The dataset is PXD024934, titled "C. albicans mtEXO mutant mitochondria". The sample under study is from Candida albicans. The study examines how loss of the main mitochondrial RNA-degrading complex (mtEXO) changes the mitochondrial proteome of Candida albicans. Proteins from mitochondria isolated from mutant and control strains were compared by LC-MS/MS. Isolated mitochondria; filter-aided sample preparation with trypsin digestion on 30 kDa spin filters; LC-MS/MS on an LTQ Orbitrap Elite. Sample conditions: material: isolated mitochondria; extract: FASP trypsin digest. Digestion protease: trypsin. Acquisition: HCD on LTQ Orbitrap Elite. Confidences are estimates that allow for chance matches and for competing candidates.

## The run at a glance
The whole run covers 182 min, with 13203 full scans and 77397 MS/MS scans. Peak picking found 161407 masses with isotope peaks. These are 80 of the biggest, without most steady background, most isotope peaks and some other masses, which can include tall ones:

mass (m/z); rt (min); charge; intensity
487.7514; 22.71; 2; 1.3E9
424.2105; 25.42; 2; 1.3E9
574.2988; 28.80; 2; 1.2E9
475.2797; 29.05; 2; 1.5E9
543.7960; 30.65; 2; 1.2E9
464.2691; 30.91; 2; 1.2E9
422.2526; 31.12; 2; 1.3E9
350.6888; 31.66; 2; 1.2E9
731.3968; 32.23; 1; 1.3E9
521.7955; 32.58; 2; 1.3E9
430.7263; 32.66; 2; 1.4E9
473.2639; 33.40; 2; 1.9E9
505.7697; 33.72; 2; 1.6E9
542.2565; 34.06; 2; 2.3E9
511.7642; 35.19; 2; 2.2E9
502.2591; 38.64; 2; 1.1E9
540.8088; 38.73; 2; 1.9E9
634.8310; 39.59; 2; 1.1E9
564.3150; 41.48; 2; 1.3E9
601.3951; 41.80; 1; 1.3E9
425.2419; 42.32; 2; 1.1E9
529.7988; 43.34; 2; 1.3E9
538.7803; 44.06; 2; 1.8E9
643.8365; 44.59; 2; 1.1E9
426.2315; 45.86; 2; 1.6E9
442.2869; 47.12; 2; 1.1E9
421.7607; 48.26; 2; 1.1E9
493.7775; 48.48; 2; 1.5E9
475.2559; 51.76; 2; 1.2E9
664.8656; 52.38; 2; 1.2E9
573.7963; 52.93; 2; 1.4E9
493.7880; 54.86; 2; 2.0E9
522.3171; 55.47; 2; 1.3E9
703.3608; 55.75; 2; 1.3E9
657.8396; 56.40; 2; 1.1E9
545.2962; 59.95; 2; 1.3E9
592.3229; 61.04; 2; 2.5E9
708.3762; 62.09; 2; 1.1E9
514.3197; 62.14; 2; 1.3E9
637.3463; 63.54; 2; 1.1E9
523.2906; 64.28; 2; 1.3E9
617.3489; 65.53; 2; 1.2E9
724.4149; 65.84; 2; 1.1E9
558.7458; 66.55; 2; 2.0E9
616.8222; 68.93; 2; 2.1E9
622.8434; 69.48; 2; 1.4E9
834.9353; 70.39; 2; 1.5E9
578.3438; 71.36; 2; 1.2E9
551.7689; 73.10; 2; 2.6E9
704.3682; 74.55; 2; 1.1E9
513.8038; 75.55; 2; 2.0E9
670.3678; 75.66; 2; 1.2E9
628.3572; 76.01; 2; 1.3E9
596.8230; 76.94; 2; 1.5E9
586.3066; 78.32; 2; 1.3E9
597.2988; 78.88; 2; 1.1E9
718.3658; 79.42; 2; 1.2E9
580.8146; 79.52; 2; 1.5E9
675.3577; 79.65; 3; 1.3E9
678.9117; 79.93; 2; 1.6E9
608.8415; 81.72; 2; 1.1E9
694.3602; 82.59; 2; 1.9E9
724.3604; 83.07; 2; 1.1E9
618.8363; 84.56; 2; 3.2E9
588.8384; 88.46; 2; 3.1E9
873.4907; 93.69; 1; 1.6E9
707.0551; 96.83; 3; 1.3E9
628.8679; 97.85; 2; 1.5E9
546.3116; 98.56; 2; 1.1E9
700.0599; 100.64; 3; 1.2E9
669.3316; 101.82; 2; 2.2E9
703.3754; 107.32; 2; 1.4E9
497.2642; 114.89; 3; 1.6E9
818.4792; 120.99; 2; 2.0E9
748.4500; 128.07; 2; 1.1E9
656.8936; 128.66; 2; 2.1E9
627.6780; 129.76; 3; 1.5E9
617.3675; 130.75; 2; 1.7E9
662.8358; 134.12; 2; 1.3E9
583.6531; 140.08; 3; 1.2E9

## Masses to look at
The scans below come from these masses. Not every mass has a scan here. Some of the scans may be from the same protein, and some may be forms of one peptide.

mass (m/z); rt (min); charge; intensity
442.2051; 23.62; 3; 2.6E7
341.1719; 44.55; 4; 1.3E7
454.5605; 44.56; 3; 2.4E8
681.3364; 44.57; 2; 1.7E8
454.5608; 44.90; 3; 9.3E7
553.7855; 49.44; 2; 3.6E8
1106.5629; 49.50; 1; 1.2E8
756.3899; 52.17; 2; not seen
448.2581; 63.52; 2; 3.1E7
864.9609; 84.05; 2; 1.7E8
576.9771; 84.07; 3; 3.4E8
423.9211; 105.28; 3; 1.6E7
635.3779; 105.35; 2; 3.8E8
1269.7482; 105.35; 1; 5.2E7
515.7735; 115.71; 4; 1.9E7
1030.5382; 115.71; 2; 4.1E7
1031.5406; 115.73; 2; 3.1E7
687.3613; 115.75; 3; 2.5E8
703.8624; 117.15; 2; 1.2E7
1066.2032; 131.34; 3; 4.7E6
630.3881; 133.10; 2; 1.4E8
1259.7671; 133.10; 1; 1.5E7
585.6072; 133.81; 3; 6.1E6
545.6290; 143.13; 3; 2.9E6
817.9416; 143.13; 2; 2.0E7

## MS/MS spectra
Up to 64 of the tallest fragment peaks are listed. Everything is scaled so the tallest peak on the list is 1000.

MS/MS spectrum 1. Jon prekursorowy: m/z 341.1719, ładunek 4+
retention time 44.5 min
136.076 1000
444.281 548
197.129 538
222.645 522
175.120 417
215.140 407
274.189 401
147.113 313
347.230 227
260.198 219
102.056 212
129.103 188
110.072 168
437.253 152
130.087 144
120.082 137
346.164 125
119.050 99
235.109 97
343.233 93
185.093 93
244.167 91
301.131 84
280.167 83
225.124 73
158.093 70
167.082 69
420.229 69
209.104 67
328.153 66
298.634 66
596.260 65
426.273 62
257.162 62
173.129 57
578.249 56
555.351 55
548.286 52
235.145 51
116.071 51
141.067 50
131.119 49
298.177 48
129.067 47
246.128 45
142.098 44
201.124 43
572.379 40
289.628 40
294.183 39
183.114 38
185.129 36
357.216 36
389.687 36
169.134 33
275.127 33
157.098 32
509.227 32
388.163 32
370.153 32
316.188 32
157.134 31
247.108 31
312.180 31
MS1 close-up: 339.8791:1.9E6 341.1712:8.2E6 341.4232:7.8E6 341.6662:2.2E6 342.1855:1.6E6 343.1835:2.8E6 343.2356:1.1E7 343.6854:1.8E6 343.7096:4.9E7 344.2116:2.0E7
Explained peaks: 175.12 y1 +R, 274.19 y2 +V, 437.25 y3 +Y, 209.10 b2 +AH, 346.16 b3 +H, 509.23 b4 +Y, 596.26 b5 +S, 298.63 b5^2+, 158.09 y1-NH3, 257.16 y2-NH3, 420.23 y3-NH3, 548.29 y4-H2O, 328.15 b3-H2O, 578.25 b5-H2O, 289.63 b5-H2O^2+, 389.69 b7-H2O^2+, 370.15 internal-HYS-H2O, 388.16 internal-HYS, 102.06 Imm-E, 110.07 Imm-H, 136.08 Imm-Y
Likeliest peptide: AHHYSLSEYVR [99%]
Protein: Acyl-coenzyme A oxidase (POX1-3, Q5AJD9)

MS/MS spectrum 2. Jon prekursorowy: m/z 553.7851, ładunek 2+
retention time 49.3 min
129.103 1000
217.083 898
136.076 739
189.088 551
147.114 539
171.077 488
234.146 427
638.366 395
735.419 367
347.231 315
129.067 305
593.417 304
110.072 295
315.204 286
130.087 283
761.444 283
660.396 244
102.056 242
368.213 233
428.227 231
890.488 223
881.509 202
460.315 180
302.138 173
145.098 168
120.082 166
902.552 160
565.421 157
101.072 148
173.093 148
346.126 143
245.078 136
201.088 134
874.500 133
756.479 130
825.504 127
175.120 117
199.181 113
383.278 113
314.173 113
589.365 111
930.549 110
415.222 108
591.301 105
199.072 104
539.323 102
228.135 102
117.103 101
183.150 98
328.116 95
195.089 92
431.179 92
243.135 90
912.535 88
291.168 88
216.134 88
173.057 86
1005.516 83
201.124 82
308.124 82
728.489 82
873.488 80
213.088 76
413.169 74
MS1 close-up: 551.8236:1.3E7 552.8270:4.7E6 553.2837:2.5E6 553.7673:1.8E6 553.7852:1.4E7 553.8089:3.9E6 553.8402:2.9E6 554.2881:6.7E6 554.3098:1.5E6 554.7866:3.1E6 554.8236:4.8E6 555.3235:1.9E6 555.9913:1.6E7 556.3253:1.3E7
Explained peaks: 147.11 y1 +K, 234.15 y2 +S, 347.23 y3 +L, 460.32 y4 +I, 660.40 y6 +AE, 761.44 y7 +T, 890.49 y8 +E, 1005.52 y9 +D, 217.08 b2 +TD, 346.13 b3 +E, 129.10 y1-H2O, 130.09 y1-NH3, 216.13 y2-H2O, 199.07 b2-H2O, 328.12 b3-H2O, 189.09 a2, 302.14 internal-ETA, 314.17 internal-AEI, 415.22 internal-TAEI, 431.18 internal-ETAE, 102.06 Imm-E
Likeliest peptide: TDETAEILSK [99%]
Protein: Acyl-coenzyme A oxidase (POX1-3, Q5AJD9)

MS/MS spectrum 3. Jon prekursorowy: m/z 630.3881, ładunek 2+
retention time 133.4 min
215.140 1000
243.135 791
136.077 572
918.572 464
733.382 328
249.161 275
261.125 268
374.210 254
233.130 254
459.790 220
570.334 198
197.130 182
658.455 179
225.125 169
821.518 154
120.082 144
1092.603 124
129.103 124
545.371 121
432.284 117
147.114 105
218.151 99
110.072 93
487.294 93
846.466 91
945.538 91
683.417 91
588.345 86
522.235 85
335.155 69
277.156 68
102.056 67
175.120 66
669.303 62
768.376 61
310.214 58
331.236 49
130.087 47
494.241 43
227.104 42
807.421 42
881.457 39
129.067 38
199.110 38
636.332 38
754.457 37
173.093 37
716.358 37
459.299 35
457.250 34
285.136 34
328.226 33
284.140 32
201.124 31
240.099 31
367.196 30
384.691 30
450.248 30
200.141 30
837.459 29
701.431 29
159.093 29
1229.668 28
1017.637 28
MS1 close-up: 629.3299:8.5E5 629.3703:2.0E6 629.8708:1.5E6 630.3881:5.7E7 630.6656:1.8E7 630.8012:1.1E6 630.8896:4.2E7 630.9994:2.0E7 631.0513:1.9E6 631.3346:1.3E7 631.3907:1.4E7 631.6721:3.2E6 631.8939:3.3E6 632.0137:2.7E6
Explained peaks: 147.11 y1 +K, 218.15 y2 +A, 331.24 y3 +I, 432.28 y4 +T, 545.37 y5 +L, 658.46 y6 +L, 821.52 y7 +Y, 918.57 y8 +P, 459.79 y8^2+, 1017.64 y9 +V, 243.14 b2 +EL, 129.10 y1-H2O, 130.09 y1-NH3, 200.14 y2-H2O, 201.12 y2-NH3, 225.13 b2-H2O, 102.06 a1, 215.14 a2, 197.13 internal-VP, 233.13 internal-PY-CO, 249.16 internal-YL-CO, 261.13 internal-PY, 277.16 internal-YL, 310.21 internal-LVP, 328.23 internal-LLT, 374.21 internal-PYL, 487.29 internal-PYLL, 588.35 internal-PYLLT, 701.43 internal-PYLLTI, 136.08 Imm-Y
Likeliest peptide: ELVPYLLTIAK [99%]
Protein: Acyl-coenzyme A oxidase (POX1-3, Q5AJD9)

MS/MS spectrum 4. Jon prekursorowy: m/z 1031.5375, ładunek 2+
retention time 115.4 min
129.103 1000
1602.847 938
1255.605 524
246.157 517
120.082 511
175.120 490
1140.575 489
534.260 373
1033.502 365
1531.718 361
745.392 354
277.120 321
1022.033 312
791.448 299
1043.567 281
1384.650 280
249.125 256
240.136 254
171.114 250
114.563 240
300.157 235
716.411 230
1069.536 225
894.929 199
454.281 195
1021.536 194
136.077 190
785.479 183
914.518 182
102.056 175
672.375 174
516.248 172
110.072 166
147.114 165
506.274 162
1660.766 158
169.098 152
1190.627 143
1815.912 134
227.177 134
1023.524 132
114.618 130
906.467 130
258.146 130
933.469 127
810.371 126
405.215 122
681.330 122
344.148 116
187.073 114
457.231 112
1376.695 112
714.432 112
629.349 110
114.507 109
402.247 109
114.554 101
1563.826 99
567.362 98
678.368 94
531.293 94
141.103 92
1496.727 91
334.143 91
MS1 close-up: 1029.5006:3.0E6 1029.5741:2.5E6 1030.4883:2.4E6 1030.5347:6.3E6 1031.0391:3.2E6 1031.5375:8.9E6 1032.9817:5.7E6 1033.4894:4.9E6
Explained peaks: 175.12 y1 +R, 246.16 y2 +A, 672.38 y6, 629.35 y11^2+, 169.10 b2 +AP, 141.10 a2, 1021.54 p-H2O^2+, 1022.03 p-NH3^2+, 102.06 Imm-E, 136.08 Imm-Y
Likeliest peptide: APYSAALEAMLNRPSLEAR selected as M+2 [65%]; something unlisted [35%]
Protein: Acyl-coenzyme A oxidase (POX1-3, Q5AJD9), if the peptide is right

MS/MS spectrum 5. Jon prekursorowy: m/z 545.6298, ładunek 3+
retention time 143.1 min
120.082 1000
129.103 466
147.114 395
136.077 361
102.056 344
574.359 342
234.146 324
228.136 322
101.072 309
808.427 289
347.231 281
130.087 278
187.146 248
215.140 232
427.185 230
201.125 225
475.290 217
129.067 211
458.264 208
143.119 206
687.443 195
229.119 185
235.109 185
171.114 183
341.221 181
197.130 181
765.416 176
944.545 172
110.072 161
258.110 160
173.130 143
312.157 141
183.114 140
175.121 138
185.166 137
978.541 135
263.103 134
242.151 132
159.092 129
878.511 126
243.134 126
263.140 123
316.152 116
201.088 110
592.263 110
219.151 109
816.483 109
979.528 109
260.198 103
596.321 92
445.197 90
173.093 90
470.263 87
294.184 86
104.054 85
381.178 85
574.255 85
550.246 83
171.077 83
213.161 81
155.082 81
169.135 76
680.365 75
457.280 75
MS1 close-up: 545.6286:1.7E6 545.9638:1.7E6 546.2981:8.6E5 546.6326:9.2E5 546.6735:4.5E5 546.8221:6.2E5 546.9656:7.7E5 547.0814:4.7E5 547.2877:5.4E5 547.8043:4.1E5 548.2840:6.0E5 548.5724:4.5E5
Explained peaks: 147.11 y1 +K, 234.15 y2 +S, 347.23 y3 +L, 475.29 y4 +Q, 574.36 y5 +V, 687.44 y6 +L, 816.48 y7 +E, 944.55 y9 +GA, 445.20 b4, 592.26 b5 +F, 129.10 y1-H2O, 130.09 y1-NH3, 457.28 y4-H2O, 458.26 y4-NH3, 312.16 b3-H2O, 427.19 b4-H2O, 574.26 b5-H2O, 102.06 a1, 228.14 internal-VGA, 258.11 internal-GAE, 316.15 internal-SLD, 341.22 internal-LVQ, 470.26 internal-ELVQ, 101.07 Imm-Q, 120.08 Imm-F
Likeliest peptide: ESLDFVGAELVQLSK [99%]
Protein: Acyl-coenzyme A oxidase (POX1-3, Q5AJD9)

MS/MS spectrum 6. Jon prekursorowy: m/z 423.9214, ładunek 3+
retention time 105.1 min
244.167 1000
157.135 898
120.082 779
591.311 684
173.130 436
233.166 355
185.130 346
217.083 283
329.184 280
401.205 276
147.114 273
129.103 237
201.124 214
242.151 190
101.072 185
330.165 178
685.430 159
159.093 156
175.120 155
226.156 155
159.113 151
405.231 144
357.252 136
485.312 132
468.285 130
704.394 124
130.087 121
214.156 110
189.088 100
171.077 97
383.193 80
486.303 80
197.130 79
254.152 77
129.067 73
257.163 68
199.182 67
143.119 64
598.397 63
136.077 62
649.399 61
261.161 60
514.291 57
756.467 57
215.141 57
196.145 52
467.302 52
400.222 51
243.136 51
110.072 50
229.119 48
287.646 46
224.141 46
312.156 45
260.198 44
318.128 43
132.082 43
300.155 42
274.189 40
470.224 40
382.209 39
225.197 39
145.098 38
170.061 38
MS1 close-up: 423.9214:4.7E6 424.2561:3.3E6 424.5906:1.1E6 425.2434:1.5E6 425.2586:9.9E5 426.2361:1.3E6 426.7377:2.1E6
Explained peaks: 147.11 y1 +K, 244.17 y2 +P, 357.25 y3 +I, 485.31 y4 +Q, 598.40 y5 +I, 685.43 y6 +S, 756.47 y7 +A, 185.13 b2 +AI, 401.21 b4 +TD, 514.29 b5 +L, 129.10 y1-H2O, 130.09 y1-NH3, 226.16 y2-H2O, 467.30 y4-H2O, 468.29 y4-NH3, 383.19 b4-H2O, 157.14 a2, 300.16 internal-DLA, 329.18 internal-SIQ, 400.22 internal-ASIQ, 101.07 Imm-Q
Likeliest peptide: AITDLASIQIPK [99%]
Protein: Acyl-coenzyme A oxidase (POX1-3, Q5AJD9)

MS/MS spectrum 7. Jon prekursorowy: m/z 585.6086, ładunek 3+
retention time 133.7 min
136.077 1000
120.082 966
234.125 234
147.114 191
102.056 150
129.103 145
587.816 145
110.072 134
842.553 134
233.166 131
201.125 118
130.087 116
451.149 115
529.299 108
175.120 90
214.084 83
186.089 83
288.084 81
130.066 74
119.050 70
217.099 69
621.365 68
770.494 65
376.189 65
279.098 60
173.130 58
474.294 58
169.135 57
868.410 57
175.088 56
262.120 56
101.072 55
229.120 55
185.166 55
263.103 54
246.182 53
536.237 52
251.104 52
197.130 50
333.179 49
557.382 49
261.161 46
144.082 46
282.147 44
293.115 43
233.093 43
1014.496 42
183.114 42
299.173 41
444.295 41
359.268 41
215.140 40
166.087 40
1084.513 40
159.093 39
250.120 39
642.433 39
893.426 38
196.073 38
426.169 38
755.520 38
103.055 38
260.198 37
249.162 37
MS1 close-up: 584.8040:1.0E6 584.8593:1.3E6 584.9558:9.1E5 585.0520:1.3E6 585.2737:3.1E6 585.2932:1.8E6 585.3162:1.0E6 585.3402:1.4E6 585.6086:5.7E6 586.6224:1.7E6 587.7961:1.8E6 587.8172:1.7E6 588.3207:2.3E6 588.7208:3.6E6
Explained peaks: 147.11 y1 +K, 246.18 y2 +V, 359.27 y3 +L, 474.29 y4 +D, 621.37 y5 +F, 279.10 b2 +YD, 451.15 b4 +GD, 129.10 y1-H2O, 130.09 y1-NH3, 251.10 a2, 201.13 internal-DI-CO, 229.12 internal-DI, 263.10 internal-FD, 288.08 internal-DGD, 293.12 internal-YE, 376.19 internal-FDL, 426.17 internal-YFD, 102.06 Imm-E, 120.08 Imm-F, 136.08 Imm-Y
Likeliest peptide: YDGDIYENYFDLVK selected as M+1 [95%]
Protein: Acyl-coenzyme A oxidase (POX1-3, Q5AJD9)

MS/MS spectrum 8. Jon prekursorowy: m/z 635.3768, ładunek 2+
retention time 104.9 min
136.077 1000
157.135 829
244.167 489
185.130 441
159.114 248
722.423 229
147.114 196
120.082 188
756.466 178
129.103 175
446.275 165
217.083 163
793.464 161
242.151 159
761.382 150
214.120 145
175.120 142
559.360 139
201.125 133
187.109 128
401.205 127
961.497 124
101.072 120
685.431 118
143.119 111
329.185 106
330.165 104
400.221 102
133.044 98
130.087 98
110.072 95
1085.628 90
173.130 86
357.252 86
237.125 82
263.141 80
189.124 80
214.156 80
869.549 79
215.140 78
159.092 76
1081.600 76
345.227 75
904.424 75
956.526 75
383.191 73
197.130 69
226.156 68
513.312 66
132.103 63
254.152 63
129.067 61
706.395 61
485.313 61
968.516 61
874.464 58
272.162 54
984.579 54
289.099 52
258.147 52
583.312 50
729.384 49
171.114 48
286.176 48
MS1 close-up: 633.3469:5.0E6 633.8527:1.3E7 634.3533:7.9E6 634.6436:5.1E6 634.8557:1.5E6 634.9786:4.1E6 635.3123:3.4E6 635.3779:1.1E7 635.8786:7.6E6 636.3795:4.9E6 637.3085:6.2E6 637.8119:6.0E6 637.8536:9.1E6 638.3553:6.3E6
The same neutral mass as scan 6, at another charge and at about the same time. Recurring here: that scan's b2, b4, y1, y2, y3, y4, y6 and y7.
Explained peaks: 147.11 y1 +K, 244.17 y2 +P, 357.25 y3 +I, 485.31 y4 +Q, 685.43 y6 +SI, 756.47 y7 +A, 869.55 y8 +L, 984.58 y9 +D, 1085.63 y10 +T, 185.13 b2 +AI, 286.18 b3 +T, 401.21 b4 +D, 129.10 y1-H2O, 130.09 y1-NH3, 226.16 y2-H2O, 383.19 b4-H2O, 157.14 a2, 254.15 internal-LAS-H2O, 272.16 internal-LAS, 329.19 internal-SIQ, 330.17 internal-ITD, 400.22 internal-ASIQ, 101.07 Imm-Q
Likeliest peptide: AITDLASIQIPK [99%]
Protein: Acyl-coenzyme A oxidase (POX1-3, Q5AJD9)

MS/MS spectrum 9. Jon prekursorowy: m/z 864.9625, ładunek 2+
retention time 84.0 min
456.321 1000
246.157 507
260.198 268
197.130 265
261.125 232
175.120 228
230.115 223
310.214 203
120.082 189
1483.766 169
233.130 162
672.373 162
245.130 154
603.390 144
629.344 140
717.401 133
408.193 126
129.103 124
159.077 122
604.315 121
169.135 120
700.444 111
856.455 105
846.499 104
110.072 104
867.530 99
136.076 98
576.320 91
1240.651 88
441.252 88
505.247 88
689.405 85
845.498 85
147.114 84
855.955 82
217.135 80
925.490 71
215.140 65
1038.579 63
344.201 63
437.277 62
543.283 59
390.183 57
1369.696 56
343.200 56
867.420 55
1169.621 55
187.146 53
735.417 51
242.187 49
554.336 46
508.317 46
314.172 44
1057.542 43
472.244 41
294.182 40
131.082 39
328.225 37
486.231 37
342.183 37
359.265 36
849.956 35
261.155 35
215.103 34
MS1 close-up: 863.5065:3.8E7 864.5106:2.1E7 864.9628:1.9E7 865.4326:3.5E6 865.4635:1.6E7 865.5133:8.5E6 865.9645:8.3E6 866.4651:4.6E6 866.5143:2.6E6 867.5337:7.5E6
Explained peaks: 175.12 y1 +R, 246.16 y2 +A, 672.37 y6, 629.34 y11^2+, 159.08 b2 +SA, 230.12 b3 +A, 343.20 b4 +L, 472.24 b5 +E, 543.28 b6 +A, 1483.77 b14, 925.49 y8-NH3, 1038.58 y9-NH3, 1169.62 y10-NH3, 1240.65 y11-NH3, 1369.70 y12-NH3, 131.08 a2, 855.96 p-H2O^2+, 856.46 p-NH3^2+, 314.17 internal-ALE
Likeliest peptide: SAALEAMLNRPSLEAR [99%]
Protein: Acyl-coenzyme A oxidase (POX1-3, Q5AJD9)

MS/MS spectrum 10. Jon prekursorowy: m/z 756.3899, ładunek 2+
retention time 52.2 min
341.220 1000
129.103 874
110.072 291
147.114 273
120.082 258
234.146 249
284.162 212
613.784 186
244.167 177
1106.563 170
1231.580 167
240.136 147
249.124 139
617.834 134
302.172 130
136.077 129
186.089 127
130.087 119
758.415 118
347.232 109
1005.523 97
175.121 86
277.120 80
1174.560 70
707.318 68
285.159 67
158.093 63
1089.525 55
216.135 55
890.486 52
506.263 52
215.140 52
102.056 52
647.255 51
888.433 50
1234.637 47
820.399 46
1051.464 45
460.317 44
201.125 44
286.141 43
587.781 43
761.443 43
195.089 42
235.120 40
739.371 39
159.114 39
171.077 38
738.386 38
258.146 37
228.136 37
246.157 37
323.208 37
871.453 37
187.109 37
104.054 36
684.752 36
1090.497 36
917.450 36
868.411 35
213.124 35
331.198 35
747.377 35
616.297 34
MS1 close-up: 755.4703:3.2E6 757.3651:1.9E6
Explained peaks: 147.11 y1 +K, 234.15 y2 +S, 347.23 y3 +L, 460.32 y4 +I, 761.44 y7 +TAE, 890.49 y8 +E, 1005.52 y9 +D, 1106.56 y10 +T, 617.83 y11^2+ +K, 277.12 b2 +FE, 506.26 b4 +KT, 1051.46 b9, 129.10 y1-H2O, 130.09 y1-NH3, 216.14 y2-H2O, 249.12 a2, 747.38 p-NH3^2+, 102.06 Imm-E, 120.08 Imm-F
Likeliest peptide: FEKTDETAEILSK selected as M+1 [99%]
Protein: Acyl-coenzyme A oxidase (POX1-3, Q5AJD9)

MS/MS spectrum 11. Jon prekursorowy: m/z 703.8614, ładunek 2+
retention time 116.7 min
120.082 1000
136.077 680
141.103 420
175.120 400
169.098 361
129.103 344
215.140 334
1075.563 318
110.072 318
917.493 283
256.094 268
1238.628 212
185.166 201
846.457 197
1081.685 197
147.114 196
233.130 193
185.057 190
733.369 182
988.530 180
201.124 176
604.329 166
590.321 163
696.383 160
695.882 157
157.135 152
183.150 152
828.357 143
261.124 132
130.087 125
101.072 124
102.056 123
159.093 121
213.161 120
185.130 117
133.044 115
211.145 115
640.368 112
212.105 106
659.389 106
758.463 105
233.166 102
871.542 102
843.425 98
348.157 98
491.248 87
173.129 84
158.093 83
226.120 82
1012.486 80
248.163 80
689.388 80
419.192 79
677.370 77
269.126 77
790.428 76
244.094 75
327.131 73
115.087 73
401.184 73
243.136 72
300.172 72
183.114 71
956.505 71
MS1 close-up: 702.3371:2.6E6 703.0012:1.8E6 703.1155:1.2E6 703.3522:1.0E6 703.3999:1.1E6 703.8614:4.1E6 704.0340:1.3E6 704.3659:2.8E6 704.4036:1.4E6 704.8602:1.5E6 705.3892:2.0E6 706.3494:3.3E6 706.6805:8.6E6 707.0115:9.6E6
Explained peaks: 175.12 y1 +R, 604.33 y5, 733.37 y6 +E, 846.46 y7 +L, 917.49 y8 +A, 988.53 y9 +A, 1075.56 y10 +S, 1238.63 y11 +Y, 169.10 b2 +AP, 419.19 b4 +YS, 158.09 y1-NH3, 401.18 b4-H2O, 141.10 a2, 348.16 internal-PYS, 102.06 Imm-E, 136.08 Imm-Y
Likeliest peptide: APYSAALEAMLNR [99%]
Protein: Acyl-coenzyme A oxidase (POX1-3, Q5AJD9)

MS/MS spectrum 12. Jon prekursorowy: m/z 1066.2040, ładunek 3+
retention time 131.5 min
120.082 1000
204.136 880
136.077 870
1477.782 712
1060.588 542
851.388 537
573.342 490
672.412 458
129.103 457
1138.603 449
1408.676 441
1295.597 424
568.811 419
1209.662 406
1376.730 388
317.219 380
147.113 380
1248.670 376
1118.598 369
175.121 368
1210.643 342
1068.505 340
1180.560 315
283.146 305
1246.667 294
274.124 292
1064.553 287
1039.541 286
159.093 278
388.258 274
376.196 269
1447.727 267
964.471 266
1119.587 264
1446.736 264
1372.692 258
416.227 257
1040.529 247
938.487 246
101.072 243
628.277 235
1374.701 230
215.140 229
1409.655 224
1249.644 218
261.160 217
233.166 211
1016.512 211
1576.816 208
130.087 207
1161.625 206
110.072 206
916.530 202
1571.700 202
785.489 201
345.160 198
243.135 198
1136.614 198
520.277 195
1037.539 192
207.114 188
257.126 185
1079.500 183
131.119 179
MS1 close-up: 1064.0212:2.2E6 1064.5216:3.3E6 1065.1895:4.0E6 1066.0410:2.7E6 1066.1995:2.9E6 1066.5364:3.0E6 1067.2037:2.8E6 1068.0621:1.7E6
Explained peaks: 147.11 y1 +K, 204.14 y2 +G, 317.22 y3 +I, 388.26 y4 +A, 573.34 y6 +NA, 672.41 y7 +V, 785.49 y8 +I, 916.53 y9 +M, 1118.60 y11 +SD, 1246.67 y12 +Q, 1374.70 y13 +Q, 274.12 b2 +LC(cam), 345.16 b3 +A, 1039.54 b9, 520.28 b9^2+, 1138.60 b10 +V, 1209.66 b11 +A, 1372.69 b12 +Y, 129.10 y1-H2O, 130.09 y1-NH3, 257.13 internal-NAA, 101.07 Imm-Q, 120.08 Imm-F, 136.08 Imm-Y
Likeliest peptide: LC(cam)AEVRPNVVAYTDSFQQSDMIVNAAIGK [99%]
Protein: Acyl-coenzyme A oxidase (POX1-3, Q5AJD9)

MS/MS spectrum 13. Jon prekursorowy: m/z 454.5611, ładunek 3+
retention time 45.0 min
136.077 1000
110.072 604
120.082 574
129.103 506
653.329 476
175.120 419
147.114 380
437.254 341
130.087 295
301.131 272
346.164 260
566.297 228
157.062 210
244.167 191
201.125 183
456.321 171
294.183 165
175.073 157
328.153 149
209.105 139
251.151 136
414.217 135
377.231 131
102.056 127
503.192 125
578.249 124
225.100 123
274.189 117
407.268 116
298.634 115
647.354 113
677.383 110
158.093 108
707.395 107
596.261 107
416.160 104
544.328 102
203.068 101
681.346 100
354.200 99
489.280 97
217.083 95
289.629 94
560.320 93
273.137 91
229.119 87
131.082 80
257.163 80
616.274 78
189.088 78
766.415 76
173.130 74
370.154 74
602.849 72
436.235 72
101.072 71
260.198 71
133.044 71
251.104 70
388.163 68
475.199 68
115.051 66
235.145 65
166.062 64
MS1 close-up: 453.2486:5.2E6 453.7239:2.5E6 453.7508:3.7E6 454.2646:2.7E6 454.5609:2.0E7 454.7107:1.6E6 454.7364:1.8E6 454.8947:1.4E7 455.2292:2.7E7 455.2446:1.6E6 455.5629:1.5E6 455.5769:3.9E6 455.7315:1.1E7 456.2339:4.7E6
Same neutral mass as scan 1, at another charge and at about the same time. Shared peaks include that scan's b2, b3, b5, b5^2+, y1, y2 and y3.
Explained peaks: 175.12 y1 +R, 274.19 y2 +V, 437.25 y3 +Y, 566.30 y4 +E, 653.33 y5 +S, 766.42 y6 +L, 209.11 b2 +AH, 346.16 b3 +H, 596.26 b5 +YS, 298.63 b5^2+, 158.09 y1-NH3, 257.16 y2-NH3, 328.15 b3-H2O, 578.25 b5-H2O, 289.63 b5-H2O^2+, 173.13 internal-SL-CO, 189.09 internal-SE-CO, 201.13 internal-SL, 217.08 internal-SE, 251.10 internal-YS, 273.14 internal-HY-CO, 301.13 internal-HY, 370.15 internal-HYS-H2O, 388.16 internal-HYS, 102.06 Imm-E, 110.07 Imm-H, 136.08 Imm-Y
Likeliest peptide: AHHYSLSEYVR [99%]
Protein: Acyl-coenzyme A oxidase (POX1-3, Q5AJD9)

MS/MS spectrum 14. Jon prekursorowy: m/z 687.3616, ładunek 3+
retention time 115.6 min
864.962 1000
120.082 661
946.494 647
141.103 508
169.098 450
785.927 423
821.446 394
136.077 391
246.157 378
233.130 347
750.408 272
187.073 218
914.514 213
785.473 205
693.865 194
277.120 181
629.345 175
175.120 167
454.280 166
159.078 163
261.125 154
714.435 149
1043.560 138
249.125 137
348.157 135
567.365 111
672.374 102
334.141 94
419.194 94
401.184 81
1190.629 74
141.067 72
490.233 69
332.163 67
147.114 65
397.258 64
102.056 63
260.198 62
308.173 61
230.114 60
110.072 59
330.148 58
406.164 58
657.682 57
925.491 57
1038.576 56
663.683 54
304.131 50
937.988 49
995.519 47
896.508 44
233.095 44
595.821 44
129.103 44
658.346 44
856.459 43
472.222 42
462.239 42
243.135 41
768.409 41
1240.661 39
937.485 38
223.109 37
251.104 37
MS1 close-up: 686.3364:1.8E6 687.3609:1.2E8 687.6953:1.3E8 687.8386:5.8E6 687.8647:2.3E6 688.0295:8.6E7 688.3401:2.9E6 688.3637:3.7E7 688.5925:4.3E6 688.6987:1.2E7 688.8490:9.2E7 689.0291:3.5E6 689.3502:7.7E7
Relative to scan 9, the neutral mass is about 331.15 Da heavier. The peaks in common include that scan's y1, y2, y6 and y11^2+. Shifted by that mass: that scan's b2 to 490.23 (b5 here).
Explained peaks: 175.12 y1 +R, 246.16 y2 +A, 672.37 y6, 629.35 y11^2+, 693.87 y12^2+ +E, 750.41 y13^2+ +L, 785.93 y14^2+ +A, 821.45 y15^2+ +A, 864.96 y16^2+ +S, 946.49 y17^2+ +Y, 663.68 y18^3+ +P, 169.10 b2 +AP, 332.16 b3 +Y, 419.19 b4 +S, 490.23 b5 +A, 925.49 y8-NH3, 1038.58 y9-NH3, 1240.66 y11-NH3, 937.49 y17-H2O^2+, 937.99 y17-NH3^2+, 401.18 b4-H2O, 472.22 b5-H2O, 141.10 a2, 462.24 a5, 141.07 internal-SA-H2O, 159.08 internal-SA, 223.11 internal-YS-CO, 230.11 internal-SAA, 233.10 internal-YS-H2O, 233.13 internal-PY-CO, 243.14 internal-LE, 251.10 internal-YS, 261.13 internal-PY, 330.15 internal-PYS-H2O, 348.16 internal-PYS, 454.28 internal-RPSL, 102.06 Imm-E, 136.08 Imm-Y
Likeliest peptide: APYSAALEAMLNRPSLEAR [99%]
Protein: Acyl-coenzyme A oxidase (POX1-3, Q5AJD9)

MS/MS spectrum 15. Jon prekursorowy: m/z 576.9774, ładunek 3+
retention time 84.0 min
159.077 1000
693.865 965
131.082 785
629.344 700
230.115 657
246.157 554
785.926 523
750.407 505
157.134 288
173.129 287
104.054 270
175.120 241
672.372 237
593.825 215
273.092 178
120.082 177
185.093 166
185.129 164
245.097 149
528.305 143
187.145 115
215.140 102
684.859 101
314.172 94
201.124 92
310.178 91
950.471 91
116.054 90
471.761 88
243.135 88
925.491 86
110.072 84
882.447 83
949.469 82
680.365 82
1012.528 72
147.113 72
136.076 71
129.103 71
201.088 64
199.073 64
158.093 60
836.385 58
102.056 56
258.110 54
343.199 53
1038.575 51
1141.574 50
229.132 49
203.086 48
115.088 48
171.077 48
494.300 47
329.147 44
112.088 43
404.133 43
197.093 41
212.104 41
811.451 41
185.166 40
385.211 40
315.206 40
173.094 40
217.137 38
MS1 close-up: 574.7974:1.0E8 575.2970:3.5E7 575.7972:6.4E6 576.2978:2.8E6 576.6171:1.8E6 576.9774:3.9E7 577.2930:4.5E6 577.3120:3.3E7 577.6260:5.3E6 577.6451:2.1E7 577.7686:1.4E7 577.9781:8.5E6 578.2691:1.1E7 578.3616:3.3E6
Same neutral mass as scan 9, at another charge and at about the same time. Shared peaks include that scan's b2, b3, b4, y1, y2, y6 and y11^2+.
Explained peaks: 175.12 y1 +R, 246.16 y2 +A, 672.37 y6, 471.76 y8^2+ +NR, 528.31 y9^2+ +L, 593.83 y10^2+ +M, 629.34 y11^2+ +A, 693.87 y12^2+ +E, 750.41 y13^2+ +L, 785.93 y14^2+ +A, 159.08 b2 +SA, 230.12 b3 +A, 343.20 b4 +L, 158.09 y1-NH3, 229.13 y2-NH3, 811.45 y7-NH3, 925.49 y8-NH3, 1038.58 y9-NH3, 684.86 y12-H2O^2+, 212.10 b3-H2O, 131.08 a2, 315.21 a4, 157.13 internal-AL-CO, 173.09 internal-EA-CO, 173.13 internal-SL-CO, 185.09 internal-PS, 185.13 internal-AL, 201.09 internal-EA, 201.12 internal-SL, 203.09 internal-AM, 215.14 internal-LE-CO, 243.14 internal-LE, 314.17 internal-ALE, 385.21 internal-AALE, 102.06 Imm-E, 104.05 Imm-M, 112.09 Imm-R-NH3
Likeliest peptide: SAALEAMLNRPSLEAR [99%]
Protein: Acyl-coenzyme A oxidase (POX1-3, Q5AJD9)

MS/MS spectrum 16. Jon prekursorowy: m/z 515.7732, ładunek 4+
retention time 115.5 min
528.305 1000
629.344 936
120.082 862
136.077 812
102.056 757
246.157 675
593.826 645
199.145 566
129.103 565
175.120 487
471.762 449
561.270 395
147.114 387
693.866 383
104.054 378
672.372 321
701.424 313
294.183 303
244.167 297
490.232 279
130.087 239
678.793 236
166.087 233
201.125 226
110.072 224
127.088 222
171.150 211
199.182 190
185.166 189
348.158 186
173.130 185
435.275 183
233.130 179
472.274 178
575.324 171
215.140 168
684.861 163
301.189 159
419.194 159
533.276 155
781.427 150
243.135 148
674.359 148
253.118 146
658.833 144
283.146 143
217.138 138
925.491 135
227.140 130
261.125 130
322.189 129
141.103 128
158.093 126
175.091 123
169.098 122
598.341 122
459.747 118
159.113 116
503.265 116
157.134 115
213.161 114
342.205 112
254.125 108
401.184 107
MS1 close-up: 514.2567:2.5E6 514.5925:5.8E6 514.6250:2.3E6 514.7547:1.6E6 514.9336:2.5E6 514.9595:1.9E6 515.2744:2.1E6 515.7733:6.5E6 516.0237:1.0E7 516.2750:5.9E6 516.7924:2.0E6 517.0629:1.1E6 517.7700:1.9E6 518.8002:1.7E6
The same neutral mass as scan 14, at another charge and at about the same time. Shared peaks include that scan's b2, b4, b5, y1, y2, y6, y11^2+ and y12^2+.
Explained peaks: 175.12 y1 +R, 246.16 y2 +A, 575.32 y5 +SLE, 672.37 y6 +P, 471.76 y8^2+ +NR, 528.31 y9^2+ +L, 593.83 y10^2+ +M, 629.34 y11^2+ +A, 693.87 y12^2+ +E, 169.10 b2 +AP, 419.19 b4 +YS, 490.23 b5 +A, 561.27 b6 +A, 674.36 b7 +L, 158.09 y1-NH3, 925.49 y8-NH3, 684.86 y12-H2O^2+, 401.18 b4-H2O, 141.10 a2, 533.28 a6, 173.13 internal-SL-CO, 201.13 internal-SL, 215.14 internal-LE-CO, 233.13 internal-PY-CO, 243.14 internal-LE, 261.13 internal-PY, 348.16 internal-PYS, 102.06 Imm-E, 104.05 Imm-M, 136.08 Imm-Y
Likeliest peptide: APYSAALEAMLNRPSLEAR [99%]
Protein: Acyl-coenzyme A oxidase (POX1-3, Q5AJD9)

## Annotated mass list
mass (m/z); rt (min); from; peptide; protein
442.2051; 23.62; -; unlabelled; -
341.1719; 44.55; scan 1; AHHYSLSEYVR; POX1-3
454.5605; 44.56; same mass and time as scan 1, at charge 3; AHHYSLSEYVR; POX1-3
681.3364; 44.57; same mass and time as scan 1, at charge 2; AHHYSLSEYVR; POX1-3
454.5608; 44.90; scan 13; AHHYSLSEYVR; POX1-3
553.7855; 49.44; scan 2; TDETAEILSK; POX1-3
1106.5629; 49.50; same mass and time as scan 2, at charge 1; TDETAEILSK; POX1-3
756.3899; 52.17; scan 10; FEKTDETAEILSK selected as M+1; POX1-3
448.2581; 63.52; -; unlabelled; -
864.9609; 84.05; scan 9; SAALEAMLNRPSLEAR; POX1-3
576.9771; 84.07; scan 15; SAALEAMLNRPSLEAR; POX1-3
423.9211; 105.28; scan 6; AITDLASIQIPK; POX1-3
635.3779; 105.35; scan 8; AITDLASIQIPK; POX1-3
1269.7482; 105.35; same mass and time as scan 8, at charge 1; AITDLASIQIPK; POX1-3
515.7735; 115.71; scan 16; APYSAALEAMLNRPSLEAR; POX1-3
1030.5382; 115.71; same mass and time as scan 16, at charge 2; APYSAALEAMLNRPSLEAR; POX1-3
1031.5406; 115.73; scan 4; APYSAALEAMLNRPSLEAR selected as M+2 (uncertain); POX1-3, if the peptide is right
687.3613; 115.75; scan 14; APYSAALEAMLNRPSLEAR; POX1-3
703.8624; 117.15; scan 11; APYSAALEAMLNR; POX1-3
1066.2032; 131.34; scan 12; LC(cam)AEVRPNVVAYTDSFQQSDMIVNAAIGK; POX1-3
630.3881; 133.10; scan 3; ELVPYLLTIAK; POX1-3
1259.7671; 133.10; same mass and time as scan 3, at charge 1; ELVPYLLTIAK; POX1-3
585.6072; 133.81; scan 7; YDGDIYENYFDLVK selected as M+1; POX1-3
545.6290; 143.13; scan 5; ESLDFVGAELVQLSK; POX1-3
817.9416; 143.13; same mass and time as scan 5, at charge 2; ESLDFVGAELVQLSK; POX1-3

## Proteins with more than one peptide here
- Scans 1, 2, 3, 5, 6, 7, 8, 9, 10, 11, 12, 13, 14, 15 and 16: 11 peptides of Acyl-coenzyme A oxidase (POX1-3, Q5AJD9). These scans cover residues 541-555, 558-568, 577-587, 612-666, 676-694 and 697-709 of its 709 residues. Scan 4 may belong here too.